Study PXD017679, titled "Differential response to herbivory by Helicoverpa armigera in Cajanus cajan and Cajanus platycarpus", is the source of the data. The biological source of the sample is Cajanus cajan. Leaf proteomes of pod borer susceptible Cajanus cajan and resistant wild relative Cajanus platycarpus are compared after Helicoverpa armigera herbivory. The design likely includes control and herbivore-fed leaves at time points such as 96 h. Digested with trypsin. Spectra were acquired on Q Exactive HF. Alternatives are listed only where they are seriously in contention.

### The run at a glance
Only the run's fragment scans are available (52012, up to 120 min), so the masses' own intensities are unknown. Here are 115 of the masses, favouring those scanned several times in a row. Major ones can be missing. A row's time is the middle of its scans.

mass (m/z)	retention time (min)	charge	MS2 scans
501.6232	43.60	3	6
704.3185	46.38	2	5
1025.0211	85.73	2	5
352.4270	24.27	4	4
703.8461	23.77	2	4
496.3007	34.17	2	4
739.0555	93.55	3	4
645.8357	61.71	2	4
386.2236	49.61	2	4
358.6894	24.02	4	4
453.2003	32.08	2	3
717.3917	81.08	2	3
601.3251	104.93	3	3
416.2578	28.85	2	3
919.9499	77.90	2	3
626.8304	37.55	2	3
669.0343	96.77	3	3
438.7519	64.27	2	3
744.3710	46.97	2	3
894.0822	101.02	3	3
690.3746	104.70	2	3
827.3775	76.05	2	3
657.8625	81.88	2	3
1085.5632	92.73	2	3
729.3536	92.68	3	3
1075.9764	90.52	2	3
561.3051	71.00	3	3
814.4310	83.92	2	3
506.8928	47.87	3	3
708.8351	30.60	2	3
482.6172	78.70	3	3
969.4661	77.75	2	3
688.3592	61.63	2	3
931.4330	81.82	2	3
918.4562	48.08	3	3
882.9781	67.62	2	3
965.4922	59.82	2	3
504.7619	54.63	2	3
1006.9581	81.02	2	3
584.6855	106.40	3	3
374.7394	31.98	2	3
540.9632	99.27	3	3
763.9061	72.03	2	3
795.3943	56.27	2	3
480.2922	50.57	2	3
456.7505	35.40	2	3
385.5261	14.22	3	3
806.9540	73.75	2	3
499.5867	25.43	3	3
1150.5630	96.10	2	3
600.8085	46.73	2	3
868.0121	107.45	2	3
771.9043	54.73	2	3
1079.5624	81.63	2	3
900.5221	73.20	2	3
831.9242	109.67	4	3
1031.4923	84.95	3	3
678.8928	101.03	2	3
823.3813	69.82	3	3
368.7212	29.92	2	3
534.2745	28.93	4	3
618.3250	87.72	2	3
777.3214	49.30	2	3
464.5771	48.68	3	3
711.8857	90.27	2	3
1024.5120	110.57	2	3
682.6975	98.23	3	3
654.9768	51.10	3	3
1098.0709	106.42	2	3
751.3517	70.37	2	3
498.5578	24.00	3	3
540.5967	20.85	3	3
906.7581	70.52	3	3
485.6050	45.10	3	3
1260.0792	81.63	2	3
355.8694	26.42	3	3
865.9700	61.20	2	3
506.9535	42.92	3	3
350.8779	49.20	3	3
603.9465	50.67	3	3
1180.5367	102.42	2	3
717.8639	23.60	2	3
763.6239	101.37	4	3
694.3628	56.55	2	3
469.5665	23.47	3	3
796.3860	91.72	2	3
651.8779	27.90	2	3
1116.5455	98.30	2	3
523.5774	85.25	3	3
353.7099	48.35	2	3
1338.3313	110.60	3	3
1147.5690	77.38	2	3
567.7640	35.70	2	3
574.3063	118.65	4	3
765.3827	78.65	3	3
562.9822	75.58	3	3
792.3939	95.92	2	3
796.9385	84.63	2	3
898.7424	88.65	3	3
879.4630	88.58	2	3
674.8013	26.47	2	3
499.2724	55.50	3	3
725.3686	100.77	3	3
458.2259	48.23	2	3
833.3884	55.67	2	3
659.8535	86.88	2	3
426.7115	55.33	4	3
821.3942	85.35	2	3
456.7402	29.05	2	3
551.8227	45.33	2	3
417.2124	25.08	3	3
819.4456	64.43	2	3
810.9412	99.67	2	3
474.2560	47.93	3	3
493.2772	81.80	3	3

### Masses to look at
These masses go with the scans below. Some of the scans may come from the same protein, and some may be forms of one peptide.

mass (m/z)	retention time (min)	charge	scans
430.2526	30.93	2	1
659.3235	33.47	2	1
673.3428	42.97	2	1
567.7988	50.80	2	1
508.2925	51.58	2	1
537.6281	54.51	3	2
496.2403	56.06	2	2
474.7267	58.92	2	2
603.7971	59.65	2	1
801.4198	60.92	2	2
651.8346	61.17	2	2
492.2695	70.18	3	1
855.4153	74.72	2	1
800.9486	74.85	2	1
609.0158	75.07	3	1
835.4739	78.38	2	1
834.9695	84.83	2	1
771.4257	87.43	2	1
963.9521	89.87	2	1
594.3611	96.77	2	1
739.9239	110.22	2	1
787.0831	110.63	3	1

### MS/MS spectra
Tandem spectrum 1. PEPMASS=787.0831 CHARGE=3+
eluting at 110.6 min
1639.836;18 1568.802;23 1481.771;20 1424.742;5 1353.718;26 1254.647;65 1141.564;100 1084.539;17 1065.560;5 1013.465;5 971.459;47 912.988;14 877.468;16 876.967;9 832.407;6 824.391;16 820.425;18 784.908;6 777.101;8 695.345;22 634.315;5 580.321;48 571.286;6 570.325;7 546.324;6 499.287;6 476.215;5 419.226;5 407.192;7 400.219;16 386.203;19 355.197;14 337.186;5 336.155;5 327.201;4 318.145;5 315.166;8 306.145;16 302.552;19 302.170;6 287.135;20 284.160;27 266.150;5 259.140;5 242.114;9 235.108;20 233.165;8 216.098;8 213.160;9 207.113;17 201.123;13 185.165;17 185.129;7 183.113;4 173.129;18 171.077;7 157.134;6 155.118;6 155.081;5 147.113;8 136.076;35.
Interpreted peaks: {"1141.564": "y9", "1254.647": "y10", "580.321": "y4", "971.459": "y7", "136.076": "immonium Y", "284.160": "b3-H2O", "1353.718": "y11", "1568.802": "y14", "695.345": "y5", "287.135": "internal-ASGA", "1481.771": "y13", "235.108": "internal-AY", "1639.836": "y15", "820.425": "y15(2+)", "173.129": "a2", "185.165": "internal-VL-CO", "207.113": "internal-AY-CO", "1084.539": "y8", "306.145": "internal-AYA", "877.468": "y16(2+)+i", "824.391": "y6", "355.197": "b4-H2O", "201.123": "b2", "876.967": "y16(2+)", "213.160": "internal-VL", "147.113": "y1", "315.166": "internal-SGAV", "216.098": "internal-ASG", "185.129": "internal-AI", "407.192": "internal-TAYA", "157.134": "internal-AI-CO", "571.286": "y9(2+)", "302.170": "b3", "784.908": "y14(2+)", "318.145": "internal-TAY-H2O", "336.155": "internal-TAY", "1424.742": "y12", "419.226": "internal-AYAI", "183.113": "b2-H2O"}
Possible peptides:
#1 LSTAYAIASGAVLGIFEDNRYK (99%)

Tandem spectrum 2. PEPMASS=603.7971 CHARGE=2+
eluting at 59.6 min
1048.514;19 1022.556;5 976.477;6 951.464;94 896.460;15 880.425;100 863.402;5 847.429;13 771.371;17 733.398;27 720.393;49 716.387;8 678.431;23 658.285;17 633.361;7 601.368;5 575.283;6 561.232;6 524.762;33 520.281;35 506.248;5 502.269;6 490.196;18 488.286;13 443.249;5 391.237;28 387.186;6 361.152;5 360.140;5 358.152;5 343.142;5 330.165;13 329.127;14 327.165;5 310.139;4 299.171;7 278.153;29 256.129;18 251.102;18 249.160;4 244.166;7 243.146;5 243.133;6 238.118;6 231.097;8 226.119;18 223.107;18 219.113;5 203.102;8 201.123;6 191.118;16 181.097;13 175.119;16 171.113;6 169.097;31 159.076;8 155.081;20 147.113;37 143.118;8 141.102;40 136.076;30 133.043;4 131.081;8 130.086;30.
Interpreted peaks: {"880.425": "y7", "951.464": "y8", "720.393": "y6", "141.102": "internal-PA-CO", "147.113": "y1", "520.281": "y4", "524.762": "y9(2+)", "169.097": "internal-PA", "130.086": "y1-NH3", "278.153": "y2", "391.237": "y3", "155.081": "internal-GP", "1048.514": "y9", "226.119": "internal-GPA", "490.196": "internal-C(+57.02)SIE", "256.129": "b3", "658.285": "internal-PAC(+57.02)SIE", "329.127": "internal-PAC(+57.02)", "330.165": "internal-SIE", "159.076": "b2", "131.081": "a2", "633.361": "y5", "299.171": "a4", "238.118": "b3-H2O", "243.133": "internal-IE", "502.269": "y4-H2O", "201.123": "internal-SI", "361.152": "internal-C(+57.02)SI", "327.165": "b4", "343.142": "internal-C(+57.02)SI-H2O", "443.249": "internal-SIEL", "863.402": "y7-NH3", "133.043": "immonium C(cam)"}
Possible peptides:
#1 TGPAC(+57.02)SIELMK (99%)

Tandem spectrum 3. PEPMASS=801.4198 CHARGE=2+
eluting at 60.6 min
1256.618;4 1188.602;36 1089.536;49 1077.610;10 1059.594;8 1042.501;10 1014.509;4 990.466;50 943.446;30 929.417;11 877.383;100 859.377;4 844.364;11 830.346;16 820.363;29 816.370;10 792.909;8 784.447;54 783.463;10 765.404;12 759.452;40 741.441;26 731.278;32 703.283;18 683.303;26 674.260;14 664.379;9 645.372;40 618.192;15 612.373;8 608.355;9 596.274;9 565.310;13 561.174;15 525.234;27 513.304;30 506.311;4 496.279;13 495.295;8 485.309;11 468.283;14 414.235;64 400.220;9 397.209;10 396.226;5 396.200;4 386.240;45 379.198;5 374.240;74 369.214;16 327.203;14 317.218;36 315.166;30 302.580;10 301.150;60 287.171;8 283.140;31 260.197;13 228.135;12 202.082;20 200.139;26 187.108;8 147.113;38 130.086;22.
Interpreted peaks: {"877.383": "y9", "374.240": "y4", "414.235": "b4", "301.150": "b3", "990.466": "y10", "1089.536": "y11", "386.240": "a4", "147.113": "y1", "1188.602": "y12", "317.218": "y3", "283.140": "b3-H2O", "513.304": "b5", "315.166": "internal-SNI", "820.363": "y8", "525.234": "y5", "200.139": "internal-NI-CO", "683.303": "y7", "130.086": "y1-NH3", "202.082": "internal-SN", "327.203": "internal-NIV", "496.279": "b5-NH3", "260.197": "y2", "228.135": "internal-NI", "485.309": "a5", "397.209": "b4-NH3", "1077.610": "b11", "596.274": "y6", "612.373": "b6", "187.108": "b2", "495.295": "b5-H2O", "792.909": "parent-NH3(2+)", "1059.594": "b11-H2O", "396.226": "b4-H2O", "859.377": "y9-H2O"}
Possible peptides:
#1 VSNIVVIGHSAC(+47.98)GGIK (90%)

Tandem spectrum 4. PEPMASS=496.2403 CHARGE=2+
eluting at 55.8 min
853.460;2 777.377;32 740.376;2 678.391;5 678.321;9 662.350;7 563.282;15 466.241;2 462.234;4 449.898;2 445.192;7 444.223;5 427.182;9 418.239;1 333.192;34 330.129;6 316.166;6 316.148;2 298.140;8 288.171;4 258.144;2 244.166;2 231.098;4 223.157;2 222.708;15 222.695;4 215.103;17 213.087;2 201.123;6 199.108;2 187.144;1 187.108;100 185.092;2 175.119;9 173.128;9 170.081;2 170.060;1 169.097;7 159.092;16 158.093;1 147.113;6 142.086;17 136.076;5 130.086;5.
Interpreted peaks: {"187.108": "a2", "333.192": "y2", "777.377": "y6", "215.103": "b2", "159.092": "immonium W", "563.282": "y4", "173.128": "internal-VT-CO", "298.140": "internal-DVT-H2O", "662.350": "y5", "445.192": "internal-DVTE", "147.113": "y1", "316.166": "y2-NH3", "201.123": "internal-VT", "330.129": "b3", "444.223": "y3-H2O", "130.086": "y1-NH3", "231.098": "internal-TE", "462.234": "y3", "213.087": "internal-TE-H2O", "316.148": "internal-DVT"}
Possible peptides:
#1 DVDVTEWK (99%)

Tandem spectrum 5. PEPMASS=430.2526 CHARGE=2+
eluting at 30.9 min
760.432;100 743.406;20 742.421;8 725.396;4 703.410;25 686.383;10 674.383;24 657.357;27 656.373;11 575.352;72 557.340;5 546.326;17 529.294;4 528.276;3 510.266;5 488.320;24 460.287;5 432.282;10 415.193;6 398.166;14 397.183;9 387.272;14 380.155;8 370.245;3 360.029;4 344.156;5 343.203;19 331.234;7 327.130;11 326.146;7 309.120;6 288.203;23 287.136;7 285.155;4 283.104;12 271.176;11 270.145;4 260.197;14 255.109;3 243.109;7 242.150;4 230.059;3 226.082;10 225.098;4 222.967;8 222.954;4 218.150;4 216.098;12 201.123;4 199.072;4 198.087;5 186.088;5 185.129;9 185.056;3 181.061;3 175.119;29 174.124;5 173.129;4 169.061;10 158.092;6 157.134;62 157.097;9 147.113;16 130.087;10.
Interpreted peaks: {"760.432": "y7", "575.352": "y5", "175.119": "y1", "703.410": "y6", "488.320": "y4", "288.203": "y2", "743.406": "y7-NH3", "343.203": "y6-H2O(2+)", "387.272": "y3", "216.098": "internal-QS", "271.176": "y2-NH3", "686.383": "y6-NH3", "157.097": "b2", "742.421": "y7-H2O", "158.092": "y1-NH3", "557.340": "y5-H2O", "198.087": "internal-QS-H2O", "186.088": "internal-GQ", "173.129": "internal-TV-CO", "285.155": "b3", "201.123": "internal-TV", "370.245": "y3-NH3"}
Possible peptides:
#1 VGQSTVLR (99%)

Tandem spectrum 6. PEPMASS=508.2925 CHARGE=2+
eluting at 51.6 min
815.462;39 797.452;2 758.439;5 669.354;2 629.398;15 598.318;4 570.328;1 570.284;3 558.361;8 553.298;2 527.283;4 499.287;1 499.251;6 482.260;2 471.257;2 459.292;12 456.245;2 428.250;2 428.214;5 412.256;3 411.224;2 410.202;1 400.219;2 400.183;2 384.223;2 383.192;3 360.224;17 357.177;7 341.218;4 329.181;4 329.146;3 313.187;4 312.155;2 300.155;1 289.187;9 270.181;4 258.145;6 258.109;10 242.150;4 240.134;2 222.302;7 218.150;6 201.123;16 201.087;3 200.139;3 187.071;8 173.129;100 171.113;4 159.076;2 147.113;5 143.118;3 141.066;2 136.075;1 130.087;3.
Interpreted peaks: {"173.129": "a2", "815.462": "y9", "360.224": "y4", "201.123": "b2", "629.398": "y7", "459.292": "y5", "258.109": "internal-GEA", "289.187": "y3", "187.071": "internal-GE", "558.361": "y6", "357.177": "internal-GEAV", "218.150": "y2", "258.145": "b3", "147.113": "y1", "758.439": "y8", "171.113": "internal-LG", "242.150": "internal-VAA", "341.218": "internal-AVVA", "270.181": "internal-AVV", "313.187": "internal-VAAA", "143.118": "internal-LG-CO", "200.139": "y2-H2O", "130.087": "y1-NH3", "201.087": "internal-EA", "159.076": "internal-GE-CO", "797.452": "y9-H2O", "240.134": "b3-H2O", "300.155": "internal-LGE", "499.287": "parent-H2O(2+)"}
Possible peptides:
#1 SLGEAVVAAAK (99%)

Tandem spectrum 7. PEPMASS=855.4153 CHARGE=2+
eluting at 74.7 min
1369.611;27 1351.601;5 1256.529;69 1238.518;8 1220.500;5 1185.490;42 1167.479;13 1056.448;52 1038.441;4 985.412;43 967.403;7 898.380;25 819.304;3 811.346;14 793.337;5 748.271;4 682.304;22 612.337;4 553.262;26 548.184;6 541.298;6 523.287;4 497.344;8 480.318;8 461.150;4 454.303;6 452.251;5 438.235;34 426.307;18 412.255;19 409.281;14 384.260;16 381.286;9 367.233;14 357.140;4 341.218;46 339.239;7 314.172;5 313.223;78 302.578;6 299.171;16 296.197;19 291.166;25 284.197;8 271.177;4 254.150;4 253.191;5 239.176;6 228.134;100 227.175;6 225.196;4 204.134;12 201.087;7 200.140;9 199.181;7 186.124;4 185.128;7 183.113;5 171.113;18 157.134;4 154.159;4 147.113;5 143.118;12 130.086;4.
Interpreted peaks: {"228.134": "b3", "313.223": "a4", "1256.529": "y12", "1056.448": "y10", "341.218": "b4", "985.412": "y9", "1185.490": "y11", "438.235": "y4", "1369.611": "y13", "553.262": "y5", "898.380": "y8", "291.166": "y3", "682.304": "y6", "171.113": "b2", "426.307": "a5", "811.346": "y7", "1167.479": "y11-H2O", "204.134": "y2", "143.118": "a2", "200.140": "a3", "1238.518": "y12-H2O", "284.197": "internal-GLL", "199.181": "internal-LL-CO", "967.403": "y9-H2O", "201.087": "internal-AE", "185.128": "internal-LA", "227.175": "internal-LL", "454.303": "b5", "793.337": "y7-H2O", "147.113": "y1", "314.172": "internal-LAE", "1351.601": "y13-H2O", "1038.441": "y10-H2O", "186.124": "y2-H2O", "130.086": "y1-NH3", "157.134": "internal-LA-CO", "461.150": "internal-SEED"}
Possible peptides:
#1 LGGLLAEASSEEDFSGK (99%)

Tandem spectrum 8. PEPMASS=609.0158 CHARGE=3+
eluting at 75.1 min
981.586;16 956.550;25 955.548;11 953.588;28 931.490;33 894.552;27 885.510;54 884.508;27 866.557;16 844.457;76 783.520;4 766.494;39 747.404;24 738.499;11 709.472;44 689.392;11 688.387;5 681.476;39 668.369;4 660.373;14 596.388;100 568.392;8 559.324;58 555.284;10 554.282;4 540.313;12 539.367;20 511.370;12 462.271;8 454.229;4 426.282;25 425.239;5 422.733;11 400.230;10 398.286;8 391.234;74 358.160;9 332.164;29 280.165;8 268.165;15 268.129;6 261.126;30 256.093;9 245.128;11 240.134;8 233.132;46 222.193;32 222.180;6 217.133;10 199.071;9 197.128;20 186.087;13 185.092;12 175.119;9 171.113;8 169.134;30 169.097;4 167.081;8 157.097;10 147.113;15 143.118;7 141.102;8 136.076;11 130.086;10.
Interpreted peaks: {"596.388": "b6", "844.457": "y8", "391.234": "y3", "559.324": "y5", "709.472": "b7", "681.476": "a7", "766.494": "b8", "931.490": "y9", "953.588": "a10", "894.552": "b9", "426.282": "b4", "747.404": "y7", "539.367": "b5", "866.557": "a9", "981.586": "b10", "147.113": "y1", "660.373": "y6", "186.087": "internal-GQ", "511.370": "a5", "185.092": "internal-SP", "738.499": "a8", "245.128": "internal-PF", "422.733": "y8(2+)", "217.133": "internal-PF-CO", "130.086": "y1-NH3", "157.097": "internal-VG", "398.286": "a4", "141.102": "internal-PA-CO", "171.113": "internal-GL", "280.165": "y5(2+)", "568.392": "a6", "462.271": "y4", "167.081": "internal-SP-H2O", "143.118": "internal-GL-CO", "454.229": "internal-PSTPA", "169.097": "internal-PA"}
Possible peptides:
#1 RVGLIGLGQSPSTPAPFK (99%)

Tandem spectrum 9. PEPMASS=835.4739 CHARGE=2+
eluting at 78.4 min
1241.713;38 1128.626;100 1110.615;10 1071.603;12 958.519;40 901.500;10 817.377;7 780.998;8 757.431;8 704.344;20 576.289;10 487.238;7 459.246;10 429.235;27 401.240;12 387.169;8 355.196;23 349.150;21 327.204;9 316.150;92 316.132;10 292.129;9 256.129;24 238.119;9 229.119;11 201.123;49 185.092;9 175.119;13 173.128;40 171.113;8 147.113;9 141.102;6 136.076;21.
Interpreted peaks: {"1128.626": "y11", "316.150": "b3", "201.123": "b2", "958.519": "y9", "173.128": "a2", "1241.713": "y12", "429.235": "b4", "256.129": "internal-TGP", "1071.603": "y10", "401.240": "a4", "229.119": "internal-ID", "1110.615": "y11-H2O", "901.500": "y8", "238.119": "internal-TGP-H2O", "147.113": "y1", "171.113": "internal-IG"}
Possible peptides:
#1 SIDIIGLGTGPELEKK (99%)

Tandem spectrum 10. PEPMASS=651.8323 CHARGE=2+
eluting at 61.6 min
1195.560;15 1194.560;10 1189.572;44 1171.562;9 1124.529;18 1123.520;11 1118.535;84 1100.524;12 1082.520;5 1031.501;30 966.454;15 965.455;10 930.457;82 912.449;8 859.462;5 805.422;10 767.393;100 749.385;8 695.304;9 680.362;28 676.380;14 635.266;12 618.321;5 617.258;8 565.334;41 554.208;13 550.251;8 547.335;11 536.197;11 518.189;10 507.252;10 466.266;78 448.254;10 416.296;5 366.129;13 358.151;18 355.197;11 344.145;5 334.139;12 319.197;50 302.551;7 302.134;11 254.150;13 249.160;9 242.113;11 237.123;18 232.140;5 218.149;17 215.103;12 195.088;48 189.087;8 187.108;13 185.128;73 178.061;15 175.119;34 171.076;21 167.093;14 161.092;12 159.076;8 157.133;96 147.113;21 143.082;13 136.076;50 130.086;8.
Interpreted peaks: {"767.393": "y7", "157.133": "a2", "1118.535": "y10", "930.457": "y8", "466.266": "y4", "185.128": "b2", "136.076": "immonium Y", "319.197": "y3", "1189.572": "y11", "565.334": "y5", "1031.501": "y9", "680.362": "y6", "147.113": "y1", "171.076": "internal-ST-H2O", "218.149": "y2", "966.454": "b9-H2O", "366.129": "internal-YSD", "187.108": "internal-DV-CO", "254.150": "b3-H2O", "161.092": "internal-ST-CO", "215.103": "internal-DV", "1100.524": "y10-H2O", "355.197": "b4-H2O", "302.134": "internal-SDV", "448.254": "y4-H2O", "507.252": "y9-H2O(2+)", "1171.562": "y11-H2O", "189.087": "internal-ST", "130.086": "y1-NH3", "749.385": "y7-H2O", "912.449": "y8-H2O", "159.076": "internal-AS"}
Possible peptides:
#1 IASTYSDVFTAK (99%)
Likely co-fragmented peptide: GHYLNATAGTC(+57.02)EEMIKR, 3+, precursor 650.98. Ions: y1 175.119, b2 195.088, b3 358.151, y3 416.296, y4 547.335, y5 676.380, y6 805.422, y7 965.455, y9 1123.520, y10 1194.560

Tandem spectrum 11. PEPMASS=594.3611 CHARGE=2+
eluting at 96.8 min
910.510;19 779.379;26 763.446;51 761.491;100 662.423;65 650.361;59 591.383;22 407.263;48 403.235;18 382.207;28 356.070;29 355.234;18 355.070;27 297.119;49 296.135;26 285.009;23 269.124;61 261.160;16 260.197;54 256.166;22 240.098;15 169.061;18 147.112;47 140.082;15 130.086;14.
Interpreted peaks: {"761.491": "y7", "662.423": "y6", "650.361": "b8-H2O", "260.197": "y2", "763.446": "b9-H2O", "297.119": "b4-NH3", "407.263": "y3", "147.112": "y1", "296.135": "b4-H2O", "256.166": "internal-AAL", "591.383": "y5", "910.510": "b10-H2O", "403.235": "internal-AALF", "355.234": "internal-AIVA", "169.061": "b2-NH3", "261.160": "internal-LF", "130.086": "y1-NH3"}
Possible peptides:
#1 QGGAIVAALFLK (99%)

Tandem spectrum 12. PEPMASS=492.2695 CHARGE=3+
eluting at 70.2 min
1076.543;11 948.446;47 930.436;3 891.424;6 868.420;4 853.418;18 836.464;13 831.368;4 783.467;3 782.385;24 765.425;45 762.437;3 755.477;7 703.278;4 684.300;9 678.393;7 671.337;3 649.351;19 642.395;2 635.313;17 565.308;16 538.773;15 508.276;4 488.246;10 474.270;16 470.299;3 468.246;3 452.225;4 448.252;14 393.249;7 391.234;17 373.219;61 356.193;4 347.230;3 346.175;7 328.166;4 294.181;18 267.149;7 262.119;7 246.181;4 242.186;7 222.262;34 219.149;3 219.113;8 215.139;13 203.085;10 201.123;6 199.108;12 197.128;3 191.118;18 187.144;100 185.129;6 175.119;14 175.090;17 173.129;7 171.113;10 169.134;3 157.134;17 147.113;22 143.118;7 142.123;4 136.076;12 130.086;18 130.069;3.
Interpreted peaks: {"187.144": "a2", "948.446": "y8", "147.113": "y1", "130.086": "y1-NH3", "538.773": "y9(2+)", "215.139": "b2", "136.076": "immonium Y", "1076.543": "y9", "393.249": "y3", "891.424": "y7", "246.181": "y2", "508.276": "y4", "930.436": "y8-H2O", "671.337": "y5", "197.128": "y3(2+)"}
Possible peptides:
#1 TLALKGGYYDFVK (99%)

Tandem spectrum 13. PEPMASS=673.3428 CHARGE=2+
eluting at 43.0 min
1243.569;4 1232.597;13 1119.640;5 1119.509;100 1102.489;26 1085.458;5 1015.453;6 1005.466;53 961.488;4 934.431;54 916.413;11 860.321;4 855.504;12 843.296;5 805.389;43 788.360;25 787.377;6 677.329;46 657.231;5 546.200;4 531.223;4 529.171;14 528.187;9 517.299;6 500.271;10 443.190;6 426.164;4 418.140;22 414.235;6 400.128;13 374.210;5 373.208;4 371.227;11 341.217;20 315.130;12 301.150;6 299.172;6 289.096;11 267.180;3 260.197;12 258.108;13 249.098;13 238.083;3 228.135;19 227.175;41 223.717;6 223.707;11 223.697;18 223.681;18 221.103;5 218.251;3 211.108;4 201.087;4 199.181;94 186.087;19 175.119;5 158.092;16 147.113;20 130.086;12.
Interpreted peaks: {"1119.509": "y9", "199.181": "a2", "934.431": "y7", "1005.466": "y8", "677.329": "y5", "805.389": "y6", "227.175": "b2", "1102.489": "y9-NH3", "788.360": "y6-NH3", "418.140": "internal-EQC(+57.02)", "147.113": "y1", "341.217": "b3", "228.135": "internal-LN", "186.087": "internal-NA", "158.092": "internal-NA-CO", "1232.597": "y10", "400.128": "internal-EQC(+57.02)-H2O", "258.108": "internal-EQ", "315.130": "internal-NAE", "260.197": "y2", "130.086": "y1-NH3", "289.096": "internal-QC(+57.02)", "916.413": "y7-H2O", "371.227": "y3-H2O", "500.271": "y4-NH3", "299.172": "internal-LNA", "787.377": "y6-H2O", "443.190": "internal-NAEQ", "517.299": "y4", "546.200": "internal-EQC(+57.02)Q", "201.087": "internal-AE", "531.223": "internal-C(+57.02)QEL"}
Possible peptides:
#1 ILNAEQC(+57.02)QELK (99%)

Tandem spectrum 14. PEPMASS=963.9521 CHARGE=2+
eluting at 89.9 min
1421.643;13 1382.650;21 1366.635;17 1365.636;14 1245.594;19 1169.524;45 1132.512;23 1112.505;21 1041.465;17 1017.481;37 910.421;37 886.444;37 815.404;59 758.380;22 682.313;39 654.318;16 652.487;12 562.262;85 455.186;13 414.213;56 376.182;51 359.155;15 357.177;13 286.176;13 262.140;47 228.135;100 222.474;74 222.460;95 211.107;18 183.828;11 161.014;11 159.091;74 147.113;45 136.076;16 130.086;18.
Interpreted peaks: {"228.135": "b2", "562.262": "y4", "159.091": "immonium W", "815.404": "y7", "414.213": "b3", "376.182": "y3", "262.140": "y2", "147.113": "y1", "1169.524": "b10", "682.313": "b5", "910.421": "b7", "886.444": "y8", "1017.481": "y9", "1132.512": "y10", "758.380": "y6", "1382.650": "y12", "1112.505": "b9", "1245.594": "y11", "211.107": "b2-NH3", "130.086": "y1-NH3", "1041.465": "b8", "1366.635": "b12+i", "654.318": "a5", "359.155": "y3-NH3", "1365.636": "b12", "455.186": "internal-WMH"}
Possible peptides:
#1 VQWMHIDMAGPVWNDK (99%)

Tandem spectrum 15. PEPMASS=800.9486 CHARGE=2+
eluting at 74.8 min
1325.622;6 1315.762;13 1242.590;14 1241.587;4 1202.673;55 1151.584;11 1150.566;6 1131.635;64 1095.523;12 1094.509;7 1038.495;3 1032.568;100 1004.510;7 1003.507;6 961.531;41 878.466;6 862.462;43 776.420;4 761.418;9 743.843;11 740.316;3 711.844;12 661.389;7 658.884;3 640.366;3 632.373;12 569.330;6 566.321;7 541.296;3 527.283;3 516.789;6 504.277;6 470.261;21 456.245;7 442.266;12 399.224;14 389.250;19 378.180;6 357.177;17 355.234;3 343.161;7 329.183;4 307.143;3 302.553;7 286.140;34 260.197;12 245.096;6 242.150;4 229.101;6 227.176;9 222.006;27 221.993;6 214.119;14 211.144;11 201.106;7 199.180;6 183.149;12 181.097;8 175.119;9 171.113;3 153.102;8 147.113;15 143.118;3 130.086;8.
Interpreted peaks: {"1032.568": "y9", "1131.635": "y10", "1202.673": "y11", "862.462": "y7", "961.531": "y8", "286.140": "b3", "470.261": "b5", "389.250": "y3", "399.224": "b4", "1315.762": "y12", "442.266": "a5", "632.373": "y5", "175.119": "y1", "761.418": "y6", "227.176": "internal-IL", "566.321": "y10(2+)", "516.789": "y9(2+)", "504.277": "y4", "569.330": "b6", "199.180": "internal-IL-CO", "242.150": "internal-AVA", "640.366": "b7", "171.113": "internal-AV", "143.118": "internal-AV-CO", "355.234": "internal-LAVA"}
Possible peptides:
#1 GDILAVAVTEKDLTR (99%)
Likely co-fragmented peptide: LPM(+15.99)FGC(+57.02)TDSSQVLK, 2+, precursor 799.88. Ions: y1 147.113, b2 211.144, y2 260.197, y6 661.389, y7 776.420, y10 1094.509, y11 1241.587

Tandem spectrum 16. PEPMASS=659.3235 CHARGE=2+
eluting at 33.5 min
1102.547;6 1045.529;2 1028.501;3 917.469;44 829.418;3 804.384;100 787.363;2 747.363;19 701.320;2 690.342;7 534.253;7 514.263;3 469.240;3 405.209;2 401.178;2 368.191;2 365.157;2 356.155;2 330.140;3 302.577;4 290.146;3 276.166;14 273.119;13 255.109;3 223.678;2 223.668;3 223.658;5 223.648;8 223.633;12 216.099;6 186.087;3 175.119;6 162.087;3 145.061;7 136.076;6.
Interpreted peaks: {"804.384": "y8", "917.469": "y9", "747.363": "y7", "276.166": "y2", "273.119": "b4", "690.342": "y6", "534.253": "y4", "145.061": "internal-SG", "216.099": "b3", "175.119": "y1", "1102.547": "y11", "255.109": "b4-H2O", "514.263": "b6", "1028.501": "y10-NH3", "186.087": "internal-GQ", "401.178": "b5", "1045.529": "y10", "405.209": "y3", "787.363": "y8-NH3"}
Possible peptides:
#1 GASGQLGGGVEETR (99%)

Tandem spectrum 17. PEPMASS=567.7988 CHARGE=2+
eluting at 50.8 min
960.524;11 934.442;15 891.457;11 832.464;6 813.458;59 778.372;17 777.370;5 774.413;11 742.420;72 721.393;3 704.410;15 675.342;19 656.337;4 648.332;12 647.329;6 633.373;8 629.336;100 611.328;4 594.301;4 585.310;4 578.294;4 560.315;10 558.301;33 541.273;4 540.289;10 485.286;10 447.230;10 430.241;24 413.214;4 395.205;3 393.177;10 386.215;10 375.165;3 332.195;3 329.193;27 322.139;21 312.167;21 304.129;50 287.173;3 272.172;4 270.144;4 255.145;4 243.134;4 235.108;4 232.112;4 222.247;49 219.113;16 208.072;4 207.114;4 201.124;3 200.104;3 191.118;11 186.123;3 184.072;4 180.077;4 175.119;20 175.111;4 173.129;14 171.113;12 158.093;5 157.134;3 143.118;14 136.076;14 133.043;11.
Interpreted peaks: {"629.336": "y6", "742.420": "y7", "813.458": "y8", "304.129": "b3-H2O", "558.301": "y5", "329.193": "y3", "430.241": "y4", "322.139": "b3", "312.167": "y3-NH3", "175.119": "y1", "219.113": "internal-FA", "960.524": "y9", "191.118": "internal-FA-CO", "540.289": "y5-H2O", "393.177": "b4", "158.093": "y1-NH3", "413.214": "y4-NH3", "541.273": "y5-NH3", "207.114": "internal-SF-CO", "611.328": "y6-H2O", "235.108": "internal-SF", "375.165": "b4-H2O", "332.195": "internal-FAL", "200.104": "internal-AQ"}
Possible peptides:
#1 SSFALAQTPGR (98%)

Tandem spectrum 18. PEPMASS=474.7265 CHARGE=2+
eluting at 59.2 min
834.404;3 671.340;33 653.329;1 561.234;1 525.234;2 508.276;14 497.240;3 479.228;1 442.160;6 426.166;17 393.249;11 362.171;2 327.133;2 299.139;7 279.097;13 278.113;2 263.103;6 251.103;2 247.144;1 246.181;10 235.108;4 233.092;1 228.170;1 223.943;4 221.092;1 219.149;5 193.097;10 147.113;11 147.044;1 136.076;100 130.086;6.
Compared with scan 12, this peptide measures about 526.35 Da lighter. Shared peaks include that scan's y1, y2, y3, y4 and y5.
Interpreted peaks: {"136.076": "immonium Y", "671.340": "y5", "426.166": "internal-YDF", "508.276": "y4", "279.097": "internal-YD", "147.113": "y1", "393.249": "y3", "246.181": "y2", "193.097": "internal-GY-CO", "299.139": "internal-YY-CO", "263.103": "internal-DF", "442.160": "internal-YYD", "130.086": "y1-NH3", "219.149": "internal-FV-CO", "235.108": "internal-DF-CO", "834.404": "y6", "278.113": "b3", "525.234": "internal-YDFV", "362.171": "internal-DFV", "327.133": "internal-YY", "251.103": "internal-YD-CO", "247.144": "internal-FV", "653.329": "y5-H2O", "228.170": "y2-H2O", "221.092": "internal-GY"}
Possible peptides:
#1 GGYYDFVK (99%)

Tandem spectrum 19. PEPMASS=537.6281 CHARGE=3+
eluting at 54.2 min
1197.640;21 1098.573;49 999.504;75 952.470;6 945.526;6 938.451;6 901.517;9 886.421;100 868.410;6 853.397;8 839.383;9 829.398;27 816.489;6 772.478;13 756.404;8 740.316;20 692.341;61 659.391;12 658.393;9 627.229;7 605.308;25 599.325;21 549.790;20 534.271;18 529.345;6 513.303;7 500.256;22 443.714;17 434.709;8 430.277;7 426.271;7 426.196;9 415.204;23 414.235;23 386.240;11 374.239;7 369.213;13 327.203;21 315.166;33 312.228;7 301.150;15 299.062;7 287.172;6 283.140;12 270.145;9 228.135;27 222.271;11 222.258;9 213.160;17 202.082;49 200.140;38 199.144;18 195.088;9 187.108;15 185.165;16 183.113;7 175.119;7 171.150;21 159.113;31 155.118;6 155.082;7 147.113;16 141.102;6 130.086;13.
Compared with scan 3, the neutral mass is about 9.04 Da heavier. The peaks in common include scan 3's b2, b3, b4, b5, y1 and y4. Moved by the same mass: that scan's y5 to 534.271, y6 to 605.308, y7 to 692.341, y8 to 829.398, y9 to 886.421.
Interpreted peaks: {"886.421": "y9", "999.504": "y10", "692.341": "y7", "1098.573": "y11", "202.082": "internal-SN", "200.140": "internal-NI-CO", "315.166": "internal-SNI", "159.113": "y3(2+)", "829.398": "y8", "228.135": "internal-NI", "605.308": "y6", "414.235": "b4", "415.204": "y8(2+)", "500.256": "y10(2+)", "327.203": "internal-NIV", "1197.640": "y12", "171.150": "internal-VV-CO", "599.325": "y12(2+)", "549.790": "y11(2+)", "199.144": "internal-VV", "534.271": "y5", "213.160": "internal-IV", "443.714": "y9(2+)", "185.165": "internal-IV-CO", "147.113": "y1", "301.150": "b3", "187.108": "b2", "130.086": "y1-NH3", "283.140": "b3-H2O", "386.240": "a4", "195.088": "internal-GH", "901.517": "b9-H2O", "756.404": "y15(2+)", "434.709": "y9-H2O(2+)", "374.239": "y4", "312.228": "internal-IVV", "426.271": "internal-NIVV", "513.303": "b5", "868.410": "y9-H2O"}
Possible peptides:
#1 VSNIVVIGHSAC(+57.02)GGIK (99%)

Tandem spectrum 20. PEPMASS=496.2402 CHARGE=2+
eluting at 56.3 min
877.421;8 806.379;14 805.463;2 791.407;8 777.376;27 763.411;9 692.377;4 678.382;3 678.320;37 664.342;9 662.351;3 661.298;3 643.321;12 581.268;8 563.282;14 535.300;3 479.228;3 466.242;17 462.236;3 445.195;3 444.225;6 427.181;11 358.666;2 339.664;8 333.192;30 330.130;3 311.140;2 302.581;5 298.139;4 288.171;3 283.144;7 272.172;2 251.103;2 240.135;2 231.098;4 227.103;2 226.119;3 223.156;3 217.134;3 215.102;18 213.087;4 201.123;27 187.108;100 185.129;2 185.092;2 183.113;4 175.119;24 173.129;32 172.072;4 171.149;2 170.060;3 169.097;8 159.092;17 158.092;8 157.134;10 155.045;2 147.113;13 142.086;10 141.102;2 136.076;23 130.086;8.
Same precursor as scan 4. Recurring here: scan 4's b2, b3, y1, y2, y3, y4, y5 and y6.
Interpreted peaks: {"187.108": "a2", "333.192": "y2", "777.376": "y6", "215.102": "b2", "159.092": "immonium W", "563.282": "y4", "147.113": "y1", "130.086": "y1-NH3", "444.225": "y3-H2O", "662.351": "y5", "330.130": "b3", "445.195": "internal-DVTE", "462.236": "y3"}
Possible peptides:
#1 DVDVTEWK (99%)

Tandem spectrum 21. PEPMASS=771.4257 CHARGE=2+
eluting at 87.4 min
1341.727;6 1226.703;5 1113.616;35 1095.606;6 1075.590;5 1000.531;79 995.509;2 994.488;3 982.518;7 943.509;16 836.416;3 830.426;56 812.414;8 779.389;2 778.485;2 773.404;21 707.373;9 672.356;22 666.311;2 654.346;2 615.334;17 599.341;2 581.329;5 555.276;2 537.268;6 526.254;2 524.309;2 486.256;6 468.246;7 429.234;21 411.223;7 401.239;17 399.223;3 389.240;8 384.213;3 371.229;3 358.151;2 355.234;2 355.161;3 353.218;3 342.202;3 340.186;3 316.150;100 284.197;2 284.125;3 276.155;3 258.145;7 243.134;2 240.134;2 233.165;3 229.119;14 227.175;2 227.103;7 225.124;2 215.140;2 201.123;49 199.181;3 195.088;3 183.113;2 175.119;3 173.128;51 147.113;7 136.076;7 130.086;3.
Against scan 9, the neutral mass is about 128.10 Da lighter. The peaks in common include scan 9's b2, b3, b4 and y1. Moved by the same mass: that scan's y8 to 773.404 (y7 here), y9 to 830.426 (y8 here), y10 to 943.509 (y9 here), y11 to 1000.531 (y10 here), y12 to 1113.616 (y11 here).
Interpreted peaks: {"316.150": "b3", "1000.531": "y10", "830.426": "y8", "173.128": "a2", "201.123": "b2", "1113.616": "y11", "672.356": "y6", "429.234": "b4", "773.404": "y7", "401.239": "a4", "615.334": "y5", "943.509": "y9", "229.119": "internal-ID", "812.414": "y8-H2O", "389.240": "y3", "982.518": "y10-H2O", "227.103": "internal-PE", "411.223": "b4-H2O", "258.145": "y2-H2O", "147.113": "y1", "1341.727": "y13", "1095.606": "y11-H2O", "1226.703": "y12", "581.329": "b6-H2O", "130.086": "y1-NH3", "342.202": "internal-IDI", "340.186": "internal-PEL", "199.181": "internal-II-CO", "284.125": "internal-GPE", "276.155": "y2", "399.223": "internal-DIIG", "371.229": "y3-H2O", "654.346": "y6-H2O", "215.140": "internal-EL-CO", "284.197": "internal-IIG", "243.134": "internal-EL", "524.309": "b5-H2O", "227.175": "internal-II", "225.124": "internal-EL-H2O", "599.341": "b6", "183.113": "b2-H2O"}
Possible peptides:
#1 SIDIIGLGTGPELEK (99%)

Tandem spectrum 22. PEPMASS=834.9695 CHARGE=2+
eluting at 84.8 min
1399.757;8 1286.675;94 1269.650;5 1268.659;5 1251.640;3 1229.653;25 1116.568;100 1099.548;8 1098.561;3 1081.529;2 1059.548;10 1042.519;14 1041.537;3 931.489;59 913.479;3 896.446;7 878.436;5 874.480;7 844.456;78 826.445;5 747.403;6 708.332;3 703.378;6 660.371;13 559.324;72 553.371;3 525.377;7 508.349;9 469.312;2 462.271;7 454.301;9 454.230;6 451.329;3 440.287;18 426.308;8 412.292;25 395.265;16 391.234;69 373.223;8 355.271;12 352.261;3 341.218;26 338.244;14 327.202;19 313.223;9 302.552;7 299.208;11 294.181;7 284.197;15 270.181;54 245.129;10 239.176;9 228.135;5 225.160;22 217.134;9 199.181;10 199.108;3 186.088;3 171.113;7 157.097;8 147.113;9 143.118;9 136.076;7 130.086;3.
Relative to scan 8, the neutral mass is about 156.10 Da lighter. Recurring here: that scan's y1, y3, y4, y5, y6, y7, y8 and y9. Shifted by that mass: scan 8's b4 to 270.181 (b3 here), b6 to 440.287 (b5 here), b7 to 553.371 (b6 here).
Interpreted peaks: {"1116.568": "y11", "1286.675": "y13", "844.456": "y8", "559.324": "y5", "391.234": "y3", "931.489": "y9", "270.181": "b3", "341.218": "internal-GLIG", "1229.653": "y12", "412.292": "a5", "440.287": "b5", "284.197": "internal-GLI", "1042.519": "y10-NH3", "660.371": "y6", "245.129": "internal-PF", "1059.548": "y10", "143.118": "internal-GL-CO", "217.134": "internal-PF-CO", "147.113": "y1", "157.097": "b2", "1099.548": "y11-NH3", "1399.757": "y14", "373.223": "y3-H2O", "171.113": "internal-GL", "462.271": "y4", "294.181": "y2", "525.377": "a6", "747.403": "y7", "454.230": "internal-PSTPA", "1269.650": "y13-NH3", "228.135": "internal-GLG", "1268.659": "y13-H2O", "913.479": "y9-H2O", "199.108": "internal-TP", "130.086": "y1-NH3", "1098.561": "y11-H2O", "1041.537": "y10-H2O", "553.371": "b6", "186.088": "internal-GQ"}
Possible peptides:
#1 VGLIGLGQSPSTPAPFK (99%)

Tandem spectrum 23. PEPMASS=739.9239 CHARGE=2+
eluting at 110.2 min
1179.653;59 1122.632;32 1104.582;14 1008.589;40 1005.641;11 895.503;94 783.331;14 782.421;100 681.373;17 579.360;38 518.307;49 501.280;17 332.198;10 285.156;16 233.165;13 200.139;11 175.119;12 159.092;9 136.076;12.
Interpreted peaks: {"782.421": "y6", "895.503": "y7", "1179.653": "y10", "518.307": "y4", "1008.589": "y8", "1122.632": "y9", "681.373": "y5", "501.280": "y4-NH3", "285.156": "internal-LGN", "175.119": "y1", "136.076": "immonium Y"}
Possible peptides:
#1 VSLGNLLTYPFVR (99%)

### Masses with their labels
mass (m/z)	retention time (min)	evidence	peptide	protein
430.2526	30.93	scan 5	VGQSTVLR	Cytosol aminopeptidase domain-containing protein (A0A151SFR0)
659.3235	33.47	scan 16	GASGQLGGGVEETR	E3 ubiquitin-protein ligase HERC1 (A0A151RB76)
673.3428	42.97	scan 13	ILNAEQC(+57.02)QELK	Cytosol aminopeptidase domain-containing protein (A0A151SFR0)
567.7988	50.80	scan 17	SSFALAQTPGR	E3 ubiquitin-protein ligase HERC1 (A0A151RB76)
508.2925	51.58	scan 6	SLGEAVVAAAK	Cytosol aminopeptidase domain-containing protein (A0A151SFR0)
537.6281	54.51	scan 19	VSNIVVIGHSAC(+57.02)GGIK	Carbonic anhydrase (A0A151R9U9)
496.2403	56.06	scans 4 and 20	DVDVTEWK	Cytosol aminopeptidase domain-containing protein (A0A151SFR0)
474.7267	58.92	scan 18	GGYYDFVK	Carbonic anhydrase (A0A151R9U9)
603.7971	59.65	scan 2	TGPAC(+57.02)SIELMK	Cytosol aminopeptidase domain-containing protein (A0A151SFR0)
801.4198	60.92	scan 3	VSNIVVIGHSAC(+47.98)GGIK	Carbonic anhydrase (A0A151R9U9)
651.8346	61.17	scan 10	IASTYSDVFTAK	Cytosol aminopeptidase domain-containing protein (A0A151SFR0)
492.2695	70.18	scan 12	TLALKGGYYDFVK	Carbonic anhydrase (A0A151R9U9)
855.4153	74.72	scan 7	LGGLLAEASSEEDFSGK	Cytosol aminopeptidase domain-containing protein (A0A151SFR0)
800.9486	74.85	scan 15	GDILAVAVTEKDLTR	Cytosol aminopeptidase domain-containing protein (A0A151SFR0)
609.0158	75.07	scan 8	RVGLIGLGQSPSTPAPFK	Cytosol aminopeptidase domain-containing protein (A0A151SFR0)
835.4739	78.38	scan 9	SIDIIGLGTGPELEKK	Cytosol aminopeptidase domain-containing protein (A0A151SFR0)
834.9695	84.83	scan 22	VGLIGLGQSPSTPAPFK	Cytosol aminopeptidase domain-containing protein (A0A151SFR0)
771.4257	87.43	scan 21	SIDIIGLGTGPELEK	Cytosol aminopeptidase domain-containing protein (A0A151SFR0)
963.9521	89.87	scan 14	VQWMHIDMAGPVWNDK	Cytosol aminopeptidase domain-containing protein (A0A151SFR0)
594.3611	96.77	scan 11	QGGAIVAALFLK	Cytosol aminopeptidase domain-containing protein (A0A151SFR0)
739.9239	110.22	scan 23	VSLGNLLTYPFVR	Carbonic anhydrase (A0A151R9U9)
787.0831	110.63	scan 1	LSTAYAIASGAVLGIFEDNRYK	Cytosol aminopeptidase domain-containing protein (A0A151SFR0)

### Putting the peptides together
- Scans 1, 2, 4, 5, 6, 7, 8, 9, 10, 11, 13, 14, 15, 20, 21 and 22: 15 peptides of Cytosol aminopeptidase domain-containing protein (KK1_024504, A0A151SFR0). These scans cover residues 70-92, 110-134, 142-170, 193-214, 224-239, 276-298, 349-359, 513-524 and 531-546 of its 570 residues.
- Scans 3, 12, 18, 19 and 23: 4 peptides of Carbonic anhydrase (KK1_039389, A0A151R9U9). These scans cover residues 212-227, 280-292 and 299-311 of its 329 residues.
- Scans 16 and 17: 2 peptides of E3 ubiquitin-protein ligase HERC1 (KK1_038790, A0A151RB76). These scans cover residues 52-65 and 79-89 of its 400 residues.